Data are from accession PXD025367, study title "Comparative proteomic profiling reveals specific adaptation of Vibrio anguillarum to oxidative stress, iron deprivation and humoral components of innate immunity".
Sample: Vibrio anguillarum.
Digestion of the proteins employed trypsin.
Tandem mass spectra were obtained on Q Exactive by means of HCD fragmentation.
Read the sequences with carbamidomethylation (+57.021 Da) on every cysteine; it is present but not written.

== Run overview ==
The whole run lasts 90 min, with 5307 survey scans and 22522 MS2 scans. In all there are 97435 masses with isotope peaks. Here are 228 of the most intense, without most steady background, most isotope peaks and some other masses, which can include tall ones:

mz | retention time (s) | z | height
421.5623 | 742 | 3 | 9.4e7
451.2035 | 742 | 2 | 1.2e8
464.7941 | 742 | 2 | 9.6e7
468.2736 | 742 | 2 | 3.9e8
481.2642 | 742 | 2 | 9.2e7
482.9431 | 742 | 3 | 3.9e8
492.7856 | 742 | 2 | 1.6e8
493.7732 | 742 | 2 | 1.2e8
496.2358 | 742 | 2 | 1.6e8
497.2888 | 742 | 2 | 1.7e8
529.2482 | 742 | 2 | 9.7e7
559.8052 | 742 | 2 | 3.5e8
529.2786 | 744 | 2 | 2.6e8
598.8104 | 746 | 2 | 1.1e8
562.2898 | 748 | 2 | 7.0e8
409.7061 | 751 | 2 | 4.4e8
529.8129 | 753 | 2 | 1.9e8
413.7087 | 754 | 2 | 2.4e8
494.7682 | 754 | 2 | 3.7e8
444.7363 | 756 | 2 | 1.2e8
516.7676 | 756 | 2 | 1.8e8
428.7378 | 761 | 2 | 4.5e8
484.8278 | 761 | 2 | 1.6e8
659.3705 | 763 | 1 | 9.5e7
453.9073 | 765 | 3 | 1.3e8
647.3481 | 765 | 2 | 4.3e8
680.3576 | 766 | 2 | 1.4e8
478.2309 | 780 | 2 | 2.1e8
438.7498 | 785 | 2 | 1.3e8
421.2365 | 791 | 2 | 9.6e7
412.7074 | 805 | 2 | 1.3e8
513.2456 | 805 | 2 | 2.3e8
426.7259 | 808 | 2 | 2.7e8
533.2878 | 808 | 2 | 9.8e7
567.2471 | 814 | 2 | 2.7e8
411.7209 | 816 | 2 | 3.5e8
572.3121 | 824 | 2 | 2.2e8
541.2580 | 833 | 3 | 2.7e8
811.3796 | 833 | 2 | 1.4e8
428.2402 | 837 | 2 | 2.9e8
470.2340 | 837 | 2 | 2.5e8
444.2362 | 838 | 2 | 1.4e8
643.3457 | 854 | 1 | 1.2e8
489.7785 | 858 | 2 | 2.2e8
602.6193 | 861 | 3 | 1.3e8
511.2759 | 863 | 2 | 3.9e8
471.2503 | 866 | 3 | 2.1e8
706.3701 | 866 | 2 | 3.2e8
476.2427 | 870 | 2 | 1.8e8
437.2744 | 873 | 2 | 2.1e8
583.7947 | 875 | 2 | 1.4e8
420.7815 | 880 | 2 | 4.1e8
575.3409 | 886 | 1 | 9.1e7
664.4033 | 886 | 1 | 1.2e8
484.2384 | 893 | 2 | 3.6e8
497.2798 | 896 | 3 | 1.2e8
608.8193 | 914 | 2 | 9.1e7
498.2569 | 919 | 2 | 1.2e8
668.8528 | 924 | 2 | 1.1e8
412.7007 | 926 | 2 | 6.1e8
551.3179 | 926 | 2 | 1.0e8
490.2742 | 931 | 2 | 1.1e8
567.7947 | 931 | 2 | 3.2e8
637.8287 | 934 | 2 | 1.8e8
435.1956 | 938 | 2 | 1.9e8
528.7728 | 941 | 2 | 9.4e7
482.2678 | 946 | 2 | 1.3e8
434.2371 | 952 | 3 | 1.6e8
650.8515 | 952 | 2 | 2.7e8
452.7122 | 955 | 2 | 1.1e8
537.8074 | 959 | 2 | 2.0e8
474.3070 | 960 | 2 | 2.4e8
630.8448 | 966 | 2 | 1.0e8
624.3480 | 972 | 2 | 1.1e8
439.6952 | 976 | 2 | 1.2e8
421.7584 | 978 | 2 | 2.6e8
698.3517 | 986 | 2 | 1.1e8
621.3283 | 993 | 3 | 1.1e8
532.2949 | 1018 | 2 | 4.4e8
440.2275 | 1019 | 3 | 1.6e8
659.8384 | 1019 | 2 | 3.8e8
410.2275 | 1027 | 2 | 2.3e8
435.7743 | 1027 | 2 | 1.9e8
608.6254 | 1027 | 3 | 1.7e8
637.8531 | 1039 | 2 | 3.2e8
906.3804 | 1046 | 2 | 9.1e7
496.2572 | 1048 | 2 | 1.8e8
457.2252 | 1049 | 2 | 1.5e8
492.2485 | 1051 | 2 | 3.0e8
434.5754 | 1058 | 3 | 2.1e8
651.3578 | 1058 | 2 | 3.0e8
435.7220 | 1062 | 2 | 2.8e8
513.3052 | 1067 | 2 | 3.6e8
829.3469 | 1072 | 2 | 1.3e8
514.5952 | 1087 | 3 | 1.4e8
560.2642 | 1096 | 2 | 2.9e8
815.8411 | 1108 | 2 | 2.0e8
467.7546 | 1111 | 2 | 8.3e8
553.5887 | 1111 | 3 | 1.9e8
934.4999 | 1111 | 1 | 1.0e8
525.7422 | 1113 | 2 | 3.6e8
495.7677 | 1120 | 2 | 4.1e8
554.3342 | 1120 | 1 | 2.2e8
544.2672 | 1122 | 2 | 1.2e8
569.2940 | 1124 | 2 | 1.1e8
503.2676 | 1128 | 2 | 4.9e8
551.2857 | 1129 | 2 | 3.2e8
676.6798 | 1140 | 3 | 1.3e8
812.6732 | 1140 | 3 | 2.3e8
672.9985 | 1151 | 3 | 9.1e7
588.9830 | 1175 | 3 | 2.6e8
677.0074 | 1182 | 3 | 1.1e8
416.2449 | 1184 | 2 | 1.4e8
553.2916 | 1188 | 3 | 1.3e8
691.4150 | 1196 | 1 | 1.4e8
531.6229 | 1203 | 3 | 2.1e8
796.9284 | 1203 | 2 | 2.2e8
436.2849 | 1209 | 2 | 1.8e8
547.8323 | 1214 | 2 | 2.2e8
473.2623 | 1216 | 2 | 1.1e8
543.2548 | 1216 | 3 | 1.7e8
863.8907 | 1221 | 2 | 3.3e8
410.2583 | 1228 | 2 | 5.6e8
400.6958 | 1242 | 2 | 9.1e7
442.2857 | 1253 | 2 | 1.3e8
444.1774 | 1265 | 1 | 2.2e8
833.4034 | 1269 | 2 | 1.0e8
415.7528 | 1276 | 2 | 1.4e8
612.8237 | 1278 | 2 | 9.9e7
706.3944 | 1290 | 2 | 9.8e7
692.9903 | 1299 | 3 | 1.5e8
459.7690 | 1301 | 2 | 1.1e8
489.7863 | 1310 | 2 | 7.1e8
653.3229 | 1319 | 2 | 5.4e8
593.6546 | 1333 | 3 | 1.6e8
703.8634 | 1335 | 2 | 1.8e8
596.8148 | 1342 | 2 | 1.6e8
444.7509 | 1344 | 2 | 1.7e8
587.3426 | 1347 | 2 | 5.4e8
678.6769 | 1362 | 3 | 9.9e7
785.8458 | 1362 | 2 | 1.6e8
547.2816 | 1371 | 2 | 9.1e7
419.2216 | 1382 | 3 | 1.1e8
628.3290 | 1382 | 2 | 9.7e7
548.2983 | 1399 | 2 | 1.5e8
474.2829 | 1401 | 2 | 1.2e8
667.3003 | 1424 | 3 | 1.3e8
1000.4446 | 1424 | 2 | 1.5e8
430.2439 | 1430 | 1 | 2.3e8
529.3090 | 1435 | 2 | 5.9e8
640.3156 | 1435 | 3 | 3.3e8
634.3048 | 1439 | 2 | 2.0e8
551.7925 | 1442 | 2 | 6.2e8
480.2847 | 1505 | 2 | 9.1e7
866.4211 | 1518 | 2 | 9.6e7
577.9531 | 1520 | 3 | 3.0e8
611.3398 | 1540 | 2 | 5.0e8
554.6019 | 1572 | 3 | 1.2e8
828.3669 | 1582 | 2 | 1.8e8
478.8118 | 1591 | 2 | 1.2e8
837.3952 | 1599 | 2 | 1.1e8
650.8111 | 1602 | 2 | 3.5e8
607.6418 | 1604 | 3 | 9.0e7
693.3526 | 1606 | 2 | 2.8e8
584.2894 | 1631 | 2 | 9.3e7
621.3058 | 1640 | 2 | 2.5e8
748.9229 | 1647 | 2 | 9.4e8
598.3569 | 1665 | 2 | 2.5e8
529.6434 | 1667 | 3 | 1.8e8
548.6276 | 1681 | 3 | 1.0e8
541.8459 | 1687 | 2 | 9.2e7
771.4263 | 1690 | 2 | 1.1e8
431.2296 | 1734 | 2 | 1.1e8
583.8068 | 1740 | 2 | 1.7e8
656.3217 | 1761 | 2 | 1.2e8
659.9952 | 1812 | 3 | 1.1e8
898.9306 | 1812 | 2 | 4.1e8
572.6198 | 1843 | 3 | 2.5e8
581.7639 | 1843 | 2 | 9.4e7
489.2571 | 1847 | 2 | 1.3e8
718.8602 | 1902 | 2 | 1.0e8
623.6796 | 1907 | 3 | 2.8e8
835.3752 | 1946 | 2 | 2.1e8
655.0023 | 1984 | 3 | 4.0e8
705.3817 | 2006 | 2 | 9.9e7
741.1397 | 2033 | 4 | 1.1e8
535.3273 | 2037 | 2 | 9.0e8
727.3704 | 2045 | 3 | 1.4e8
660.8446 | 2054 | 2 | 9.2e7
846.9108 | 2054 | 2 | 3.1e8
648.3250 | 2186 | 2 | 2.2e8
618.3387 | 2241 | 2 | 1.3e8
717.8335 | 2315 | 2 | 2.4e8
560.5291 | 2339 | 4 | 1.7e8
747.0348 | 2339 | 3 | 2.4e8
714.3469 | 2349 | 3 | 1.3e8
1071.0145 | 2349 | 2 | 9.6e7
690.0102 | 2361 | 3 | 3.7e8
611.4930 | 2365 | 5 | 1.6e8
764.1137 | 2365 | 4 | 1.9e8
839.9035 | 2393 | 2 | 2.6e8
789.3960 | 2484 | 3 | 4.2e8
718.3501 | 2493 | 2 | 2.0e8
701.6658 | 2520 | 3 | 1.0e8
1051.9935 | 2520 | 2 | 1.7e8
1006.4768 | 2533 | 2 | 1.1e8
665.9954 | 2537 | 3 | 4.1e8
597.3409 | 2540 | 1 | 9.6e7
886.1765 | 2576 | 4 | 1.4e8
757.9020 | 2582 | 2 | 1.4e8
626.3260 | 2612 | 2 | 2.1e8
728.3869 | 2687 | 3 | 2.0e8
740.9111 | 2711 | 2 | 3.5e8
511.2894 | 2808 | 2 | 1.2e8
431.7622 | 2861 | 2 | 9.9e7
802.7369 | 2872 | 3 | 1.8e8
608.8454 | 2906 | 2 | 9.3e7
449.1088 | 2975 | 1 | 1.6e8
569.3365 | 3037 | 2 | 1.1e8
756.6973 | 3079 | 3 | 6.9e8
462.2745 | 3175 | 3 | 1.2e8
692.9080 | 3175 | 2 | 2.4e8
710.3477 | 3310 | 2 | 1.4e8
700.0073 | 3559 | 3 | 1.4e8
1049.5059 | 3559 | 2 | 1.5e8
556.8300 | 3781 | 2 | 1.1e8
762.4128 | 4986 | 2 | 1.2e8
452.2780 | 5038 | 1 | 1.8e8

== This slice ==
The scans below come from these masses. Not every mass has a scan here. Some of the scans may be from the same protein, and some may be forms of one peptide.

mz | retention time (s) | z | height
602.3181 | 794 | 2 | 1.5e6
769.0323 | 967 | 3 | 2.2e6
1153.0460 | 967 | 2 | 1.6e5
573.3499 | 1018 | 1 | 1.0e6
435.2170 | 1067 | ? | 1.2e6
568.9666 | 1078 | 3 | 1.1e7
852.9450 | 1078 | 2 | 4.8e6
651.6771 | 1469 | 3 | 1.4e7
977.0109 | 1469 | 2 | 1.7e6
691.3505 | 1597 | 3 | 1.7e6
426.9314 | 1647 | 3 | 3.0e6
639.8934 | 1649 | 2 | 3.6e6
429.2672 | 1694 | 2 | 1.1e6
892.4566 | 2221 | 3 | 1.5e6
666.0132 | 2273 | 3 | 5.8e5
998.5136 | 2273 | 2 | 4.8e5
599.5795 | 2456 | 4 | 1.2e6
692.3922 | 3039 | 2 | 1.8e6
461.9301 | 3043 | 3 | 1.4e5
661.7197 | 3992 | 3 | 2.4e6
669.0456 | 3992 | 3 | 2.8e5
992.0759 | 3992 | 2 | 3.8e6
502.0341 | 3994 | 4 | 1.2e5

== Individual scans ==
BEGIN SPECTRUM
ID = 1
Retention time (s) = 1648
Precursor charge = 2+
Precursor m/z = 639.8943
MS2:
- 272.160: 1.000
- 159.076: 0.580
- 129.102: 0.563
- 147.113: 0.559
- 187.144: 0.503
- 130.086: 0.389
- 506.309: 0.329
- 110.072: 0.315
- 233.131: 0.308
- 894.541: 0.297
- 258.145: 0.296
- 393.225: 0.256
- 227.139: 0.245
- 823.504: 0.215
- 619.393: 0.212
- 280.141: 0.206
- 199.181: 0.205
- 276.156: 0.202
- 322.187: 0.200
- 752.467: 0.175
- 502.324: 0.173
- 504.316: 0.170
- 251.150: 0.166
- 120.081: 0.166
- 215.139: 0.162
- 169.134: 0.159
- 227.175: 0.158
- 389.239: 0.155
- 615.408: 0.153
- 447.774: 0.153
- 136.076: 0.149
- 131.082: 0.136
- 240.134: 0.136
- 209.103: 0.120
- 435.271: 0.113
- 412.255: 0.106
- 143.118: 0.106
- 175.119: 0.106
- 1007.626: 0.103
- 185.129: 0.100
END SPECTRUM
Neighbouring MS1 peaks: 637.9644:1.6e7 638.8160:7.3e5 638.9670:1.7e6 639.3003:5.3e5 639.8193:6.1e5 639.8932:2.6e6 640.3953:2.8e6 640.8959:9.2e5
What each peak is: immonium H at 110.072, y1-H2O at 129.102, y1-NH3 at 130.086, a2 at 131.082, y1 at 147.113, b2 at 159.076, int. LA at 185.129, int. LL-CO at 199.181, int. AH at 209.103, int. LL at 227.175, int. HL at 251.150, y2-H2O at 258.145, b3 at 272.160, y2 at 276.156, int. AAH at 280.141, int. AHL at 322.187, y3 at 389.239, int. LAAH at 393.225, y7 2+ at 412.255, int. AHLL at 435.271, y8 2+ at 447.774, y4 at 502.324, y9 2+ at 504.316, y5 at 615.408, y6 at 752.467, y7 at 823.504, y8 at 894.541, y9 at 1007.626
Candidate: TGLLAAHLLLEK
Estimated confidence: 0.99

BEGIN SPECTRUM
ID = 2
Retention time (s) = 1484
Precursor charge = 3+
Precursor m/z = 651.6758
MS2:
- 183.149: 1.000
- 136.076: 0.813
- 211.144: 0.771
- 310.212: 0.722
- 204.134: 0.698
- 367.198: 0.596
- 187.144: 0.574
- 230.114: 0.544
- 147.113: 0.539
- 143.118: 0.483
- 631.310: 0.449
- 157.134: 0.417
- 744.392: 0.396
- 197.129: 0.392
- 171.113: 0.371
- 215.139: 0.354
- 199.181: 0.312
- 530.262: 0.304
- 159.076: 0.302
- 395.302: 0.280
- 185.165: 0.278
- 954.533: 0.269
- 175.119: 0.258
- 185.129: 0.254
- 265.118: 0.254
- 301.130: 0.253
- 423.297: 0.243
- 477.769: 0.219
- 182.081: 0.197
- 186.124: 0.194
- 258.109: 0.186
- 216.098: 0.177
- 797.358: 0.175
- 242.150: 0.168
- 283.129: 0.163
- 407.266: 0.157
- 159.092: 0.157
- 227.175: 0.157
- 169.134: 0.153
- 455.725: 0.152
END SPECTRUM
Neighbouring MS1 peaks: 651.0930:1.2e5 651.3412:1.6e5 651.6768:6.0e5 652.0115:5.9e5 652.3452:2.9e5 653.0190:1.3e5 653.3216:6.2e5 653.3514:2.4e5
What each peak is: immonium Y at 136.076, a2 at 143.118, y1 at 147.113, b2 at 171.113, y2-H2O at 186.124, y2 at 204.134, y3 at 367.198, b8-H2O 2+ at 455.725, y8 2+ at 477.769, y4 at 530.262, y5 at 631.310, y6 at 744.392, y8 at 954.533
Candidate: LGVYHEQTAPLITYYGK
Estimated confidence: 0.99

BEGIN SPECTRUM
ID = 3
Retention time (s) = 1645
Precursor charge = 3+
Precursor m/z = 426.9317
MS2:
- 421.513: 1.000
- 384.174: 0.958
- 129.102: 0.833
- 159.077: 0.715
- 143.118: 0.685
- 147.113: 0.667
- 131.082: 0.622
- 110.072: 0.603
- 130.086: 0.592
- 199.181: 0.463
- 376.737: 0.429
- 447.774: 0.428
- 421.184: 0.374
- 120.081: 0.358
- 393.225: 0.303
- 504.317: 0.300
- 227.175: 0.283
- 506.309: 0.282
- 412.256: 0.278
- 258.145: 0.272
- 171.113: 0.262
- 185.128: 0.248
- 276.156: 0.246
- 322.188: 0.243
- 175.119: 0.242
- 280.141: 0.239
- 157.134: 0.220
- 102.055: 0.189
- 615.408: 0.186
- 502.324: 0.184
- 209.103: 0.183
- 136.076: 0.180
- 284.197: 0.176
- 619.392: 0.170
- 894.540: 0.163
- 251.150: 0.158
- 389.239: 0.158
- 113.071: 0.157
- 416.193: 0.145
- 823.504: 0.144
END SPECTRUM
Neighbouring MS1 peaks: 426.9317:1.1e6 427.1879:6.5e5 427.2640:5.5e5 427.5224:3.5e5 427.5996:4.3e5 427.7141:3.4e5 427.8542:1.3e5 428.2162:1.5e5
The same neutral mass as scan 1, at another charge and at about the same time. The peaks in common include that scan's y3, y4, y5, y7, y7 2+, y8, y8 2+ and y9 2+.
What each peak is: immonium E at 102.055, immonium H at 110.072, y1-H2O at 129.102, y1-NH3 at 130.086, a2 at 131.082, int. GL-CO at 143.118, y1 at 147.113, int. LA-CO at 157.134, b2 at 159.077, int. GL at 171.113, int. LA at 185.128, int. LL-CO at 199.181, int. AH at 209.103, int. LL at 227.175, int. HL at 251.150, y2-H2O at 258.145, y2 at 276.156, int. AAH at 280.141, int. GLL at 284.197, int. AHL at 322.188, y6 2+ at 376.737, y3 at 389.239, int. LAAH at 393.225, y7 2+ at 412.256, y8 2+ at 447.774, y4 at 502.324, y9 2+ at 504.317, y5 at 615.408, y7 at 823.504, y8 at 894.540
Candidate: TGLLAAHLLLEK
Estimated confidence: 0.99

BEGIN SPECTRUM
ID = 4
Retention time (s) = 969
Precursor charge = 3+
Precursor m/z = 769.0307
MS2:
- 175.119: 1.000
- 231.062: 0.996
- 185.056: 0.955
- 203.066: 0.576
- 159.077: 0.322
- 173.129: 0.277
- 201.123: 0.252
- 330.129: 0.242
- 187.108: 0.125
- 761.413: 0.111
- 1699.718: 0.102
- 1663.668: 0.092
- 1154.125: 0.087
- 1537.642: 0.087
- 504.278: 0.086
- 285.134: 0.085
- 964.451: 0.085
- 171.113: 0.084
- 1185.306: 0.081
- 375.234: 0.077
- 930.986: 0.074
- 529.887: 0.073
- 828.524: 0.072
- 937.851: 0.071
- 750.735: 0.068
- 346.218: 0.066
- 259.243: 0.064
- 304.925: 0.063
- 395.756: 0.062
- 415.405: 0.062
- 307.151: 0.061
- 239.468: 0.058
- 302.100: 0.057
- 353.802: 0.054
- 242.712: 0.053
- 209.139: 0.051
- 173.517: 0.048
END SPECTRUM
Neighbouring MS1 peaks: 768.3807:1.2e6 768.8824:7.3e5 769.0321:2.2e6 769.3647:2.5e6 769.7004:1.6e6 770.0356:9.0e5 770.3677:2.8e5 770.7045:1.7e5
What each peak is: int. TG at 159.077, int. VT-CO at 173.129, y1 at 175.119, int. VT at 201.123, a2 at 203.066, b2 at 231.062, int. GED at 302.100, b3 at 330.129, y3 at 375.234, y4 at 504.278, y6 at 761.413
Candidate: DDVTGEDLVVRDDDKEETVR
Estimated confidence: 0.85
Alternative assignments: none of these 0.15

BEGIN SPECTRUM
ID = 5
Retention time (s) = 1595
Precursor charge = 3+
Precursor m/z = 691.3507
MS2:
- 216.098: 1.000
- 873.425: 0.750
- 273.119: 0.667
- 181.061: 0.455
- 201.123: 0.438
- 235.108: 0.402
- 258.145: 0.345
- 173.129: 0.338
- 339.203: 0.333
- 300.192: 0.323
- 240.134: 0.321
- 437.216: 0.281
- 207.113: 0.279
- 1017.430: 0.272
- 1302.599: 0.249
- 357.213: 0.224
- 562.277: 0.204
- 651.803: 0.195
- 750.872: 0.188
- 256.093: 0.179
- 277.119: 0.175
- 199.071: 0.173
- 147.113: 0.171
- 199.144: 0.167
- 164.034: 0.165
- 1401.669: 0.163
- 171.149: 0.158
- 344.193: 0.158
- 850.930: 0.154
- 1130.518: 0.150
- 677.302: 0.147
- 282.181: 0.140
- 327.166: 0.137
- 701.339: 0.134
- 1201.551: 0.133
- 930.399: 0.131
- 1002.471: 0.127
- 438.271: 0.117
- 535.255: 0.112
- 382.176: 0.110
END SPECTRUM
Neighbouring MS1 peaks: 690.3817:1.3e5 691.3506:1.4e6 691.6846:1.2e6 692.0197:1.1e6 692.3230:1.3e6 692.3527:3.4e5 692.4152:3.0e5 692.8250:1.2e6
What each peak is: y1 at 147.113, int. VV-CO at 171.149, int. VT-CO at 173.129, b2-NH3 at 199.071, int. VV at 199.144, int. VT at 201.123, b2 at 216.098, b3-NH3 at 256.093, y2-H2O at 258.145, b3 at 273.119, int. VTV-H2O at 282.181, int. VTV at 300.192, int. GVTV at 357.213, y4 at 535.255, y11 2+ at 651.803, y12 2+ at 701.339, y13 2+ at 750.872, y15 2+ at 850.930, y7 at 930.399, y8 at 1017.430, y9 at 1130.518, y10 at 1201.551, y11 at 1302.599, y12 at 1401.669
Candidate: SQGVTVVVTALSHEEMQEK
Estimated confidence: 0.99

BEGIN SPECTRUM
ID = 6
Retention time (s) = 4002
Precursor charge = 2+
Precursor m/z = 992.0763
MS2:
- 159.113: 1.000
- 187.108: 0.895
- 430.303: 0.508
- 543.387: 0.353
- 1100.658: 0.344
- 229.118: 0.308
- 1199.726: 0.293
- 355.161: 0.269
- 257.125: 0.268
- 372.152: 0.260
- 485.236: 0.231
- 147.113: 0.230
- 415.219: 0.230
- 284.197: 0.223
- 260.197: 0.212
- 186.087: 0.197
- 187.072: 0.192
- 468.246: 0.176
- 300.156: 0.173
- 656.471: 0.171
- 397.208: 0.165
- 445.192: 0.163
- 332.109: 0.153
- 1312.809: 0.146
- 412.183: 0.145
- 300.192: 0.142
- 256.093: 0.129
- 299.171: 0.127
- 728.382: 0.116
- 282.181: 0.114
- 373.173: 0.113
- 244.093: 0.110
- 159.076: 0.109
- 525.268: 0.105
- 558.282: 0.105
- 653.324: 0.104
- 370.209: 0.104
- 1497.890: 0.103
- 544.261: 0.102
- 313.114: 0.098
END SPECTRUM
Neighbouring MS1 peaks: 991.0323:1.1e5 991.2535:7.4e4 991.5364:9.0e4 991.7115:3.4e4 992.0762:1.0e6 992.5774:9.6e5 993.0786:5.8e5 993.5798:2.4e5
What each peak is: y1 at 147.113, int. DA-CO at 159.076, a2 at 159.113, int. GQ at 186.087, int. DA at 187.072, b2 at 187.108, int. ID at 229.118, int. DAG at 244.093, int. AGQ at 257.125, y2 at 260.197, b3-H2O at 282.181, int. ILG at 284.197, int. GQL at 299.171, int. IDA at 300.156, b3 at 300.192, int. SDE at 332.109, int. AGQL at 370.209, int. DAGQ at 372.152, b4-H2O at 397.208, b4 at 415.219, y4 at 430.303, int. SDEI at 445.192, b5-H2O at 468.246, b6-H2O at 525.268, y5 at 543.387, b7-H2O at 653.324, y6 at 656.471, y10 at 1100.658, y11 at 1199.726, y12 at 1312.809, y14 at 1497.890
Candidate: SVIDAGQLVSDEIILGLIK
Estimated confidence: 0.99

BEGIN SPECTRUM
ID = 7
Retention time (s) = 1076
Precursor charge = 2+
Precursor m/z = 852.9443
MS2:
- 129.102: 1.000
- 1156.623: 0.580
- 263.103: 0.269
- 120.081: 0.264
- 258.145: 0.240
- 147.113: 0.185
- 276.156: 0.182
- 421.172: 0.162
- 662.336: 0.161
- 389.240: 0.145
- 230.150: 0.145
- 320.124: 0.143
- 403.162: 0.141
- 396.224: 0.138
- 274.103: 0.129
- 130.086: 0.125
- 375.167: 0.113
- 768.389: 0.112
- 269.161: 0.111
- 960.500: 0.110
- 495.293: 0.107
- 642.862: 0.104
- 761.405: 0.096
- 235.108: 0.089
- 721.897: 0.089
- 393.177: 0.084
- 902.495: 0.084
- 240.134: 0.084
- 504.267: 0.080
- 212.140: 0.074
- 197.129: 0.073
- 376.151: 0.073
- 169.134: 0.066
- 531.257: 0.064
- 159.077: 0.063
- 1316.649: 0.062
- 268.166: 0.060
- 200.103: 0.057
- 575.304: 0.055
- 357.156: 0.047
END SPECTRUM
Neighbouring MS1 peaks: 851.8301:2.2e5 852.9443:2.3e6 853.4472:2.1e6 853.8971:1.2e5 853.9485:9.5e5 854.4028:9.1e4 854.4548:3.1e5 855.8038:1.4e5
What each peak is: immonium F at 120.081, y1-H2O at 129.102, y1-NH3 at 130.086, y1 at 147.113, int. GT at 159.077, int. PV-CO at 169.134, int. PV at 197.129, int. AQ at 200.103, int. TK-H2O at 212.140, int. TK at 230.150, a2 at 235.108, y2-H2O at 258.145, b2 at 263.103, int. PVA at 268.166, int. DGT at 274.103, y2 at 276.156, b3 at 320.124, y3 at 389.240, a4 at 393.177, int. PVAQ at 396.224, b4-H2O at 403.162, b4 at 421.172, int. PVAQV at 495.293, y4 at 504.267, b5-H2O at 531.257, y5 at 575.304, y12 2+ at 642.862, y6 at 662.336, y14 2+ at 721.897, y7 at 761.405, y9 at 960.500, y11 at 1156.623, b13 at 1316.649
Candidate: FDGTKPVAQVSADIEK
Estimated confidence: 0.99

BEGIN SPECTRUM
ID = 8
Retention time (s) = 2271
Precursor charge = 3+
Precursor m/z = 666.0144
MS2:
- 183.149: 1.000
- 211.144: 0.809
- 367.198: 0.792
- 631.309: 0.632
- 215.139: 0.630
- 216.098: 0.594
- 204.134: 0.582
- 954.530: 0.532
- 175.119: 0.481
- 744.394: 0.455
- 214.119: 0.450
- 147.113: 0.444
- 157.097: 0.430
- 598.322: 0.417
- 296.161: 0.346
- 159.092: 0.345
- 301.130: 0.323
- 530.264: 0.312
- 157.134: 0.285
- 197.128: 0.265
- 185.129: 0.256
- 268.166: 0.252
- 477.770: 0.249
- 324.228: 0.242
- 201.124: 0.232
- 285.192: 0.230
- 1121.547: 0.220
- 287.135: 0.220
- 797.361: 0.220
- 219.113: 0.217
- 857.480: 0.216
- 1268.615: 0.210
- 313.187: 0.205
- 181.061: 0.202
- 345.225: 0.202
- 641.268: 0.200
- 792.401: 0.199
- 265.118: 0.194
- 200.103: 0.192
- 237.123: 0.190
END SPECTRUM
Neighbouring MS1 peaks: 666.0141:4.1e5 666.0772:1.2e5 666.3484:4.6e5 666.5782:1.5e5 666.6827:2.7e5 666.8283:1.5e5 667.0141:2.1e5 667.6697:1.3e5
Compared with scan 2, this peptide measures about 43.02 Da heavier. Shared peaks include scan 2's y1, y2, y3, y4, y5, y6, y8 and y8 2+.
What each peak is: y1 at 147.113, b1 at 157.097, y2 at 204.134, b2 at 214.119, a3 at 285.192, b3 at 313.187, int. PLI at 324.228, y3 at 367.198, y8 2+ at 477.770, y4 at 530.264, y5 at 631.309, y6 at 744.394, y7 at 857.480, y8 at 954.530, b10-H2O at 1121.547
Candidate: [Carbamyl]-LGVYHEQTAPLITYYGK
Estimated confidence: 0.90

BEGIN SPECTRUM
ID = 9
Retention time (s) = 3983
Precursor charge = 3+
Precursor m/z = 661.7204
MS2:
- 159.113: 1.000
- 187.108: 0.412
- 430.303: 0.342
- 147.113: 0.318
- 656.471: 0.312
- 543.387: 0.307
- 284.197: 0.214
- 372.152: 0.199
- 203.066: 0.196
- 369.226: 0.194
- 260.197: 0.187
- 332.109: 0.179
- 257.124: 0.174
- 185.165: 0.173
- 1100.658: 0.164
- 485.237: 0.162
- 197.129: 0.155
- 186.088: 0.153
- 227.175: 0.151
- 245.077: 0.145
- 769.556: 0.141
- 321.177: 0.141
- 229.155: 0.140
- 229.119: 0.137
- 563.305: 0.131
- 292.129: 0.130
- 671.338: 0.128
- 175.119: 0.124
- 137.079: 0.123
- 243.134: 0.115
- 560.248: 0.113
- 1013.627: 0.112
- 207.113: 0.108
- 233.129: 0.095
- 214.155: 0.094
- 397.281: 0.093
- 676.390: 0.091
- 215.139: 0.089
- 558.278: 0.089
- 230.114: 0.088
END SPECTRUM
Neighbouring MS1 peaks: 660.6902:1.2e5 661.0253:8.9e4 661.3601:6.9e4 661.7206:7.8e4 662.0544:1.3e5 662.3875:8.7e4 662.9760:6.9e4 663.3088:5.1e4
The same neutral mass as scan 6, at another charge and at about the same time. Shared peaks include that scan's b2, y1, y2, y4, y5, y6 and y10.
What each peak is: y1 at 147.113, a2 at 159.113, int. GQ at 186.088, b2 at 187.108, int. SD at 203.066, int. EI-CO at 215.139, int. II at 227.175, int. ID at 229.119, int. EI at 243.134, int. DE at 245.077, int. AGQ at 257.124, y2 at 260.197, int. ILG at 284.197, int. SDE at 332.109, int. DAGQ at 372.152, int. IILG at 397.281, y4 at 430.303, y5 at 543.387, y6 at 656.471, b7 at 671.338, y7 at 769.556, y9 at 1013.627, y10 at 1100.658
Candidate: SVIDAGQLVSDEIILGLIK
Estimated confidence: 0.99

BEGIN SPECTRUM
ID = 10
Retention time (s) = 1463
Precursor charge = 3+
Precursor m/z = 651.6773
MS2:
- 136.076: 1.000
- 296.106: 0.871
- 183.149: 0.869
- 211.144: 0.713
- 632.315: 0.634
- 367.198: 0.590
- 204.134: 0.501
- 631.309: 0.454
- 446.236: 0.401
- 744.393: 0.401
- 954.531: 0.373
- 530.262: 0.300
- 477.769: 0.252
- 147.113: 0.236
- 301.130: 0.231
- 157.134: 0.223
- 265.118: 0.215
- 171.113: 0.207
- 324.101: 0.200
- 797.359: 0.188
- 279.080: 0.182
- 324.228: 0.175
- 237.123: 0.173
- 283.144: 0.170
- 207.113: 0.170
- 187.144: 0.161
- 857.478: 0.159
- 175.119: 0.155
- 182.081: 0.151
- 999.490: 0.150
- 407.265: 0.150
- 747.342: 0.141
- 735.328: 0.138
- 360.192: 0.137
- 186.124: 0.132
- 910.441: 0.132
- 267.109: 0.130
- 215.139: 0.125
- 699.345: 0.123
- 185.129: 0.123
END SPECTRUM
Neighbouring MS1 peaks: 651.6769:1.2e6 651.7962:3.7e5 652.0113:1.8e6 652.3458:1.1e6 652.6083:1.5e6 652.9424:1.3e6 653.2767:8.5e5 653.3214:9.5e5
Same precursor as scan 2 and at about the same time. Recurring here: that scan's y1, y2, y3, y4, y5, y6, y8 and y8 2+.
What each peak is: immonium Y at 136.076, y1 at 147.113, b2 at 171.113, int. PL-CO at 183.149, y2-H2O at 186.124, int. IT-CO at 187.144, y2 at 204.134, int. PL at 211.144, int. IT at 215.139, int. TY-CO at 237.123, int. TY at 265.118, int. HE at 267.109, int. YH at 301.130, int. PLI at 324.228, y3 at 367.198, y8 2+ at 477.769, y4 at 530.262, y5 at 631.309, b6 at 699.345, y6 at 744.393, y7 at 857.478, b8-H2O at 910.441, y8 at 954.531, b9 at 999.490
Candidate: LGVYHEQTAPLITYYGK
Estimated confidence: 0.99

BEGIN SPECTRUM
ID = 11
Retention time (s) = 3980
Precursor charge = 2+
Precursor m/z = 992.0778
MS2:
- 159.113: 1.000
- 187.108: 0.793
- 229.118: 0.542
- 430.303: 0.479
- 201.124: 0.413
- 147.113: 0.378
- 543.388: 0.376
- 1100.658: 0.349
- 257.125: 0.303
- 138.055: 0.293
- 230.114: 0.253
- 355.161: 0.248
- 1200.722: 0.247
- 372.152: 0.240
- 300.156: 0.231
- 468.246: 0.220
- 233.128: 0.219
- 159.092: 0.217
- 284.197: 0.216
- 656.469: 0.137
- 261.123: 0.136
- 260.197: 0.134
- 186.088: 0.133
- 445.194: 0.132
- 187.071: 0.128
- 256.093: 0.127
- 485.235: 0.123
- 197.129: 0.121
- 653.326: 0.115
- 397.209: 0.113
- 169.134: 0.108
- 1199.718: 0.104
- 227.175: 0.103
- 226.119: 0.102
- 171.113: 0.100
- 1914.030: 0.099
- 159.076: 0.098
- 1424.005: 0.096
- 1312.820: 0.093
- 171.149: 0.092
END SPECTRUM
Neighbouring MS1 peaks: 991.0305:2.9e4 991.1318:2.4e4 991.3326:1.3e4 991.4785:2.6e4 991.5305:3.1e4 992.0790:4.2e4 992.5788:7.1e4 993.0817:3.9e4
The same neutral mass as scan 9, in a different charge state and at about the same time. Shared peaks include that scan's b2, y1, y2, y4, y5, y6 and y10.
What each peak is: y1 at 147.113, int. DA-CO at 159.076, a2 at 159.113, int. LG at 171.113, int. GQ at 186.088, int. DA at 187.071, b2 at 187.108, int. ID-CO at 201.124, int. II at 227.175, int. ID at 229.118, int. AGQ at 257.125, y2 at 260.197, int. ILG at 284.197, int. IDA at 300.156, int. DAGQ at 372.152, b4-H2O at 397.209, y4 at 430.303, int. SDEI at 445.194, b5-H2O at 468.246, y5 at 543.388, b7-H2O at 653.326, y6 at 656.469, y10 at 1100.658, y11 at 1199.718, y12 at 1312.820
Candidate: SVIDAGQLVSDEIILGLIK
Estimated confidence: 0.99

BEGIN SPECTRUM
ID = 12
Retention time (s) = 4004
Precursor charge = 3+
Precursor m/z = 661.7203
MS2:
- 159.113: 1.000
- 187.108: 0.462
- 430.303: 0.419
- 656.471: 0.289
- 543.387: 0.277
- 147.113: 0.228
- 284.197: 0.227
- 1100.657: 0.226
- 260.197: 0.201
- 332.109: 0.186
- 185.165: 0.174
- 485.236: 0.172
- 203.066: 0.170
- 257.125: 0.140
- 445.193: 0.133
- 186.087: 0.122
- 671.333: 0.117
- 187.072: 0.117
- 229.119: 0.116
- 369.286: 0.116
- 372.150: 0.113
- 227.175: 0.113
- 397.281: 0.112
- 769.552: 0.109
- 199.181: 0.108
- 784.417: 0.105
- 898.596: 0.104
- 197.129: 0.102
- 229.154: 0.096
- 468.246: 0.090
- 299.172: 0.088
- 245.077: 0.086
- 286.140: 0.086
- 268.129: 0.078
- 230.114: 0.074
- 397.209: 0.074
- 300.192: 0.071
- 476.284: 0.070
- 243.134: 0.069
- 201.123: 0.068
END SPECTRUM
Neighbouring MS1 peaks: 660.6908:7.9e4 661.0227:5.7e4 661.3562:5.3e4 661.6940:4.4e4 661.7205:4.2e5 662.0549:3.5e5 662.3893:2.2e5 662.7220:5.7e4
Same precursor as scan 9 and at about the same time. Recurring here: that scan's b7, y1, y2, y4, y5, y6, y7 and y10.
What each peak is: y1 at 147.113, a2 at 159.113, int. GQ at 186.087, int. DA at 187.072, b2 at 187.108, int. II-CO at 199.181, int. ID-CO at 201.123, int. SD at 203.066, int. II at 227.175, int. ID at 229.119, int. EI at 243.134, int. DE at 245.077, int. AGQ at 257.125, y2 at 260.197, int. ILG at 284.197, int. GQL at 299.172, b3 at 300.192, int. SDE at 332.109, int. DAGQ at 372.150, b4-H2O at 397.209, int. IILG at 397.281, y4 at 430.303, int. SDEI at 445.193, b5-H2O at 468.246, y5 at 543.387, y6 at 656.471, b7 at 671.333, y7 at 769.552, b8 at 784.417, y8 at 898.596, y10 at 1100.657
Candidate: SVIDAGQLVSDEIILGLIK
Estimated confidence: 0.99

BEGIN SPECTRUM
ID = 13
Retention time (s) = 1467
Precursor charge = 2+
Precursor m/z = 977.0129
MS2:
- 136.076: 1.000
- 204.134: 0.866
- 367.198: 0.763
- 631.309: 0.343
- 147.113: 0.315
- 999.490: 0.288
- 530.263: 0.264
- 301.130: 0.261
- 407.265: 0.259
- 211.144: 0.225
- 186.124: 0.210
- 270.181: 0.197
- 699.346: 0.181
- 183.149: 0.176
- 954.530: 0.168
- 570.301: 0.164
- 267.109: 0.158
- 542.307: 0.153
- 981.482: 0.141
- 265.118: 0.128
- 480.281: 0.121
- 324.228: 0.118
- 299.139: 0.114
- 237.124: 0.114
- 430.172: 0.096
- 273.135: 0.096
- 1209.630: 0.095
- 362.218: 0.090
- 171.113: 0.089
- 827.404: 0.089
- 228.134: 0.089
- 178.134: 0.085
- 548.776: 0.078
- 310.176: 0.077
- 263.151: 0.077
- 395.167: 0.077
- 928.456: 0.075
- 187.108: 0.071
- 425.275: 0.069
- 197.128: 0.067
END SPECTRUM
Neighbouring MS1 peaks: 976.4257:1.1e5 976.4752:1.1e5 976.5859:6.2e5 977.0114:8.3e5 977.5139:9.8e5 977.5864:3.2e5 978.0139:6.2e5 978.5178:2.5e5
Same neutral mass as scan 10, at another charge and at about the same time. Recurring here: scan 10's b6, b9, y1, y2, y3, y4, y5 and y8.
What each peak is: immonium Y at 136.076, y1 at 147.113, b2 at 171.113, int. PL-CO at 183.149, y2-H2O at 186.124, y2-NH3 at 187.108, y2 at 204.134, int. PL at 211.144, int. TY-CO at 237.124, int. TY at 265.118, int. HE at 267.109, b3 at 270.181, int. YH-CO at 273.135, int. YH at 301.130, int. PLI at 324.228, y3 at 367.198, int. HEQ at 395.167, int. PLIT at 425.275, int. YHE at 430.172, y4 at 530.263, a5 at 542.307, b10 2+ at 548.776, b5 at 570.301, y5 at 631.309, b6 at 699.346, b7 at 827.404, b8 at 928.456, y8 at 954.530, b9-H2O at 981.482, b9 at 999.490, b11 at 1209.630
Candidate: LGVYHEQTAPLITYYGK
Estimated confidence: 0.99

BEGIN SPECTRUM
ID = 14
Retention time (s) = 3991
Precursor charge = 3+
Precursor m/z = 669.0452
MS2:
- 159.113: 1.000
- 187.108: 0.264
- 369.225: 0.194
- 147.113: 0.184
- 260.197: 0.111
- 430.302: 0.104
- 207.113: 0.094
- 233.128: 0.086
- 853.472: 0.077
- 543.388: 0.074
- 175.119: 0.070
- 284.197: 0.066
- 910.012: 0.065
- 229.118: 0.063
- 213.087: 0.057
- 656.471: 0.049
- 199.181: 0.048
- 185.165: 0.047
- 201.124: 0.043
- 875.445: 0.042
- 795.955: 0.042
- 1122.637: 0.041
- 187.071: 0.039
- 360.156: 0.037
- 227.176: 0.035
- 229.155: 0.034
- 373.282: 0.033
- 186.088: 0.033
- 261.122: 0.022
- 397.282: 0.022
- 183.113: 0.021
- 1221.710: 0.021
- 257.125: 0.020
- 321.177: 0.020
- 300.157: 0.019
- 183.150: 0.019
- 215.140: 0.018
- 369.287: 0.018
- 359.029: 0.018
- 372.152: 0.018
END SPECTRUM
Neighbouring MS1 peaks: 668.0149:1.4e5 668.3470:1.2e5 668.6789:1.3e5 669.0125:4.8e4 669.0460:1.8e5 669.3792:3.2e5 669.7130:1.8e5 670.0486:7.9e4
Compared with scan 11, the neutral mass is about 21.97 Da heavier. The peaks in common include that scan's b2, y1, y2, y4, y5 and y6. Moved by the same mass: scan 11's y10 to 1122.637, y11 to 1221.710.
What each peak is: y1 at 147.113, a2 at 159.113, int. GQ at 186.088, int. DA at 187.071, b2 at 187.108, int. II-CO at 199.181, int. ID-CO at 201.124, int. II at 227.176, int. ID at 229.118, int. AGQ at 257.125, y2 at 260.197, int. ILG at 284.197, int. IDA at 300.157, int. DAGQ at 372.152, y3 at 373.282, int. IILG at 397.282, y4 at 430.302, y5 at 543.388, y6 at 656.471, y15 2+ at 795.955, y16 2+ at 853.472, y17 2+ at 910.012, y10 at 1122.637, y11 at 1221.710
Candidate: SVIDAGQLVSDEIILGLIK + a sodium ion in place of a proton (+21.982 Da) (site open)
Estimated confidence: 0.90

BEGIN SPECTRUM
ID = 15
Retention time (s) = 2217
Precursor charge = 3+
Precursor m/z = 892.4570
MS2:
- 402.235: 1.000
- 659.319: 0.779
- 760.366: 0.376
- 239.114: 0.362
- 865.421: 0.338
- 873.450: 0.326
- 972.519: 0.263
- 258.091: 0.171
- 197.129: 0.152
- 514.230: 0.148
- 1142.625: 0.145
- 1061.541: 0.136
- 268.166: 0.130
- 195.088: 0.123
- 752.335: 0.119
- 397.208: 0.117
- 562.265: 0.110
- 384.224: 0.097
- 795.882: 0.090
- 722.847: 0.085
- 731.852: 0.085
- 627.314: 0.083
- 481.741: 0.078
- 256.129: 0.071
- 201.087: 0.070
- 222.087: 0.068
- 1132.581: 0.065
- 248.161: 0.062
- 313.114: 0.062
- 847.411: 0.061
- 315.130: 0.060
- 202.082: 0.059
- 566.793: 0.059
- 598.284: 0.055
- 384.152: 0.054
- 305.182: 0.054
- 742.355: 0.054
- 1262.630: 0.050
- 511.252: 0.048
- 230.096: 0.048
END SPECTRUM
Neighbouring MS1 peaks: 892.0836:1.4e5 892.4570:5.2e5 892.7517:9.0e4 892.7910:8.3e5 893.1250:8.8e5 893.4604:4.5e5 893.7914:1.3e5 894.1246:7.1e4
What each peak is: int. PV at 197.129, int. AE at 201.087, int. NS at 202.082, int. PC-CO at 230.096, b2 at 239.114, y2 at 248.161, int. PGT at 256.129, int. PC at 258.091, int. PVA at 268.166, y3 at 305.182, int. AEN at 315.130, y4-H2O at 384.224, int. PVAE at 397.208, y4 at 402.235, b8 2+ at 481.741, int. PVAEN at 511.252, int. PTWE at 514.230, y5 at 562.265, b10 2+ at 566.793, int. PVAENS at 598.284, int. PTWEL at 627.314, y6 at 659.319, b13-H2O 2+ at 722.847, b13 2+ at 731.852, y7-H2O at 742.355, b6 at 752.335, y7 at 760.366, b15 2+ at 795.882, b7-H2O at 847.411, b7 at 865.421, y8 at 873.450, y9 at 972.519, b9 at 1061.541, b10 at 1132.581, y11 at 1142.625
Candidate: THPTWELPVAENSAGLVLTPCPGTK
Estimated confidence: 0.99

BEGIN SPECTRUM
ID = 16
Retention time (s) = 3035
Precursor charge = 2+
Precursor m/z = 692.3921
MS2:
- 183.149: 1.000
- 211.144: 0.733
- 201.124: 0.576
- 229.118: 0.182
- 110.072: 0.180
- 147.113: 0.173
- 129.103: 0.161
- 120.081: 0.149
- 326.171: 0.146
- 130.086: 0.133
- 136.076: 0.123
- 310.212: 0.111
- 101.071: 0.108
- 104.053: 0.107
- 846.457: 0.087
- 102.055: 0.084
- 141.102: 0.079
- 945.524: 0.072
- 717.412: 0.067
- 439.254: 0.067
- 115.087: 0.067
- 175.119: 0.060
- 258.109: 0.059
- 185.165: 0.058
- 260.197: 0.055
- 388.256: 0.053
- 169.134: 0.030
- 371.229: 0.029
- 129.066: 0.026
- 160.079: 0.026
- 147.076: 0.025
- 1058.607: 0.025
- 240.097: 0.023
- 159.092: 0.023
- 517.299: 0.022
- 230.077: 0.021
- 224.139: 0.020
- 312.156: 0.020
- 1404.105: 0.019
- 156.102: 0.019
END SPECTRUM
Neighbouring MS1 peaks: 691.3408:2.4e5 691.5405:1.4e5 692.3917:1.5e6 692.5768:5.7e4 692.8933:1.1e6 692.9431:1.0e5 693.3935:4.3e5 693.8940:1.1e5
What each peak is: immonium Q at 101.071, immonium E at 102.055, y1-H2O at 129.103, y1-NH3 at 130.086, y1 at 147.113, a2 at 201.124, b2 at 229.118, y2 at 260.197, int. PLV at 310.212, b3 at 326.171, y3-NH3 at 371.229, y3 at 388.256, b4 at 439.254, y4 at 517.299, y6 at 717.412, y7 at 846.457, y8 at 945.524, y9 at 1058.607
Candidate: DLPLVESIEQLK
Estimated confidence: 0.99

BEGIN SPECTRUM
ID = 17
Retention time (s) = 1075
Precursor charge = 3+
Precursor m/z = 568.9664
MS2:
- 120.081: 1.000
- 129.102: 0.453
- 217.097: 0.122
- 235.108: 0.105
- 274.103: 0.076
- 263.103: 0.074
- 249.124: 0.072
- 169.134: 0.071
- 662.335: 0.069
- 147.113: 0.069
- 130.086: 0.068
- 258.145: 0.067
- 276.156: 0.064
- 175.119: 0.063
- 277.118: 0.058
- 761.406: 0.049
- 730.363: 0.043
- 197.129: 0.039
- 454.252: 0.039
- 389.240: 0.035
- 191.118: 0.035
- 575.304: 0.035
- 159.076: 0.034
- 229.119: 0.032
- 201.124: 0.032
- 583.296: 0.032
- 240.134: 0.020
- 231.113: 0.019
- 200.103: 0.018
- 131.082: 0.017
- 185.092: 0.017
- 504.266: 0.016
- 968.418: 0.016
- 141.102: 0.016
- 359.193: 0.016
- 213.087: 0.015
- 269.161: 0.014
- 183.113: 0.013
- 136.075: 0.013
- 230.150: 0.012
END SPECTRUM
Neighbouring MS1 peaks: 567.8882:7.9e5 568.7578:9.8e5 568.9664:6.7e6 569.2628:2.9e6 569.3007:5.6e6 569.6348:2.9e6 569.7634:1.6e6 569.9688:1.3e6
Same neutral mass as scan 7, at another charge and at about the same time. The peaks in common include that scan's b2, y1, y2, y3, y4, y5, y6 and y7.
What each peak is: immonium F at 120.081, y1-H2O at 129.102, y1-NH3 at 130.086, int. GT-CO at 131.082, y1 at 147.113, int. GT at 159.076, int. PV-CO at 169.134, int. PV at 197.129, int. AQ at 200.103, int. DI-CO at 201.124, int. DI at 229.119, int. TK at 230.150, a2 at 235.108, y2-H2O at 258.145, b2 at 263.103, int. DGT at 274.103, y2 at 276.156, y3 at 389.240, y4 at 504.266, y5 at 575.304, y6 at 662.335, y7 at 761.406
Candidate: FDGTKPVAQVSADIEK
Estimated confidence: 0.99

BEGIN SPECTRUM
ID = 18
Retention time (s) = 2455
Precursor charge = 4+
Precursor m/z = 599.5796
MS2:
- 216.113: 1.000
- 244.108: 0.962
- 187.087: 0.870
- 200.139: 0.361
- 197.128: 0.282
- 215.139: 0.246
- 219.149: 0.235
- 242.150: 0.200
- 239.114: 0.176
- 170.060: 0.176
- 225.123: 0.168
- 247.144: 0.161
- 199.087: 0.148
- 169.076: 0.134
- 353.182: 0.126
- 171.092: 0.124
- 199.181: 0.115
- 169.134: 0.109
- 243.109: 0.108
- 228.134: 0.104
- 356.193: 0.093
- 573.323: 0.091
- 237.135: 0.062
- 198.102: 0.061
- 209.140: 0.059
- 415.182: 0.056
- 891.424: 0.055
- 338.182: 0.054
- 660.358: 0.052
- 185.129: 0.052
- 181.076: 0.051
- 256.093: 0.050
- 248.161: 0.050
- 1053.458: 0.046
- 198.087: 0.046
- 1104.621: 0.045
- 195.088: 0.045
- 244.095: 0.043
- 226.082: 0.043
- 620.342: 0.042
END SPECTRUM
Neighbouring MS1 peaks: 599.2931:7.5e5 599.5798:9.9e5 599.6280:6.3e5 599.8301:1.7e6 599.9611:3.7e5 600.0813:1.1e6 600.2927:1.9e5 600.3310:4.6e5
What each peak is: a2 at 216.113, y4-NH3 2+ at 225.123, b2 at 244.108, y2 at 248.161, int. THV at 338.182, int. LQN at 356.193, y6 at 620.342, y10 at 1104.621
Candidate: GWELQNIITHVQSLRPGAFTK
Estimated confidence: 0.60
Alternative assignments: none of these 0.40

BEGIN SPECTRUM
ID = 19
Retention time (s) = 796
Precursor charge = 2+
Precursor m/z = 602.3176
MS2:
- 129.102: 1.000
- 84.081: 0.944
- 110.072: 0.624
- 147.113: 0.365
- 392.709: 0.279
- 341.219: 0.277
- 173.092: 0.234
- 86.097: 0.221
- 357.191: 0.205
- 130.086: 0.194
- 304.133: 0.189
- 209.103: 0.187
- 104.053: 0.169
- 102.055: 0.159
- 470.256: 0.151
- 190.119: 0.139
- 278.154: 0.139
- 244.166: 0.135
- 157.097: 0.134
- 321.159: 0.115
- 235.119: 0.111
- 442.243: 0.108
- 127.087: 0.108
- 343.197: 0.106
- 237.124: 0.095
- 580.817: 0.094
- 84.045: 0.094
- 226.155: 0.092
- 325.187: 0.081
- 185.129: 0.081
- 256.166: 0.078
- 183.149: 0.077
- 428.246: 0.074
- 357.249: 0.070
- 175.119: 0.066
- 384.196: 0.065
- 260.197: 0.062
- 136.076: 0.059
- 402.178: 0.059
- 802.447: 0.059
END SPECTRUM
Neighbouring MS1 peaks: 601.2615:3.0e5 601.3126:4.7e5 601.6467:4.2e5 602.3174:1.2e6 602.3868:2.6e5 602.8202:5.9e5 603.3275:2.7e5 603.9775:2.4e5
What each peak is: immonium K-NH3 at 84.081, immonium L/I at 86.097, immonium H at 110.072, y1-H2O at 129.102, y1-NH3 at 130.086, immonium Y at 136.076, y1 at 147.113, y2-H2O at 226.155, a2 at 237.124, y2 at 244.166, y3 at 341.219, b3 at 402.178, y8 2+ at 470.256, y7 at 802.447
Candidate: TYHAIYNPPK
Estimated confidence: 0.90

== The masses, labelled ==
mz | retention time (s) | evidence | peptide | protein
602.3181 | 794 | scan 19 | TYHAIYNPPK | adk
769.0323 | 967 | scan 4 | DDVTGEDLVVRDDDKEETVR | adk
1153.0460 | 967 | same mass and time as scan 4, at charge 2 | DDVTGEDLVVRDDDKEETVR | adk
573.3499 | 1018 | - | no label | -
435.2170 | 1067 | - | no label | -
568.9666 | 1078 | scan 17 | FDGTKPVAQVSADIEK | adk
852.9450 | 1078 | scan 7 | FDGTKPVAQVSADIEK | adk
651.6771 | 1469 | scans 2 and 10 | LGVYHEQTAPLITYYGK | adk
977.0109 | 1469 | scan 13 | LGVYHEQTAPLITYYGK | adk
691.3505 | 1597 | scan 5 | SQGVTVVVTALSHEEMQEK | Phosphatase (A0AAW4AGT7)
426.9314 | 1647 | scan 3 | TGLLAAHLLLEK | Phosphatase (A0AAW4AGT7)
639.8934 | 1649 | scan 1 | TGLLAAHLLLEK | Phosphatase (A0AAW4AGT7)
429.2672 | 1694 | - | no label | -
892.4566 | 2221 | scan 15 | THPTWELPVAENSAGLVLTPCPGTK | Phosphatase (A0AAW4AGT7)
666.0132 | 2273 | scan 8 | [Carbamyl]-LGVYHEQTAPLITYYGK | adk
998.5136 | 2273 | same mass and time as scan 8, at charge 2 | [Carbamyl]-LGVYHEQTAPLITYYGK | adk
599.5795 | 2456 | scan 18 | GWELQNIITHVQSLRPGAFTK (uncertain) | Phosphatase (A0AAW4AGT7), if the peptide is right
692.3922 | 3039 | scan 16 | DLPLVESIEQLK | Phosphatase (A0AAW4AGT7)
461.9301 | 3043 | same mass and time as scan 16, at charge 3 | DLPLVESIEQLK | Phosphatase (A0AAW4AGT7)
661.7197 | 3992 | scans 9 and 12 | SVIDAGQLVSDEIILGLIK | adk
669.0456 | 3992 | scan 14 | SVIDAGQLVSDEIILGLIK and a sodium ion in place of a proton (+21.982 Da), position not fixed by the fragments | adk
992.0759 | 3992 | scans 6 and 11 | SVIDAGQLVSDEIILGLIK | adk
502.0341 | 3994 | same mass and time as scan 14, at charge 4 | SVIDAGQLVSDEIILGLIK and a sodium ion in place of a proton (+21.982 Da), position not fixed by the fragments | adk

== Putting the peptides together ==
- Scans 1, 3, 5, 15 and 16: 4 peptides of Phosphatase (EAY07_18075, A0AAW4AGT7). These scans cover residues 2-57 and 120-131 of its 165 residues. Scan 18 may belong here too.
- Scans 2, 4, 6, 7, 8, 9, 10, 11, 12, 13, 14, 17 and 19: 5 peptides of Adenylate kinase (adk, A0A191W2K8). These scans cover residues 51-69, 132-141, 146-165, 168-184 and 196-211 of its 214 residues.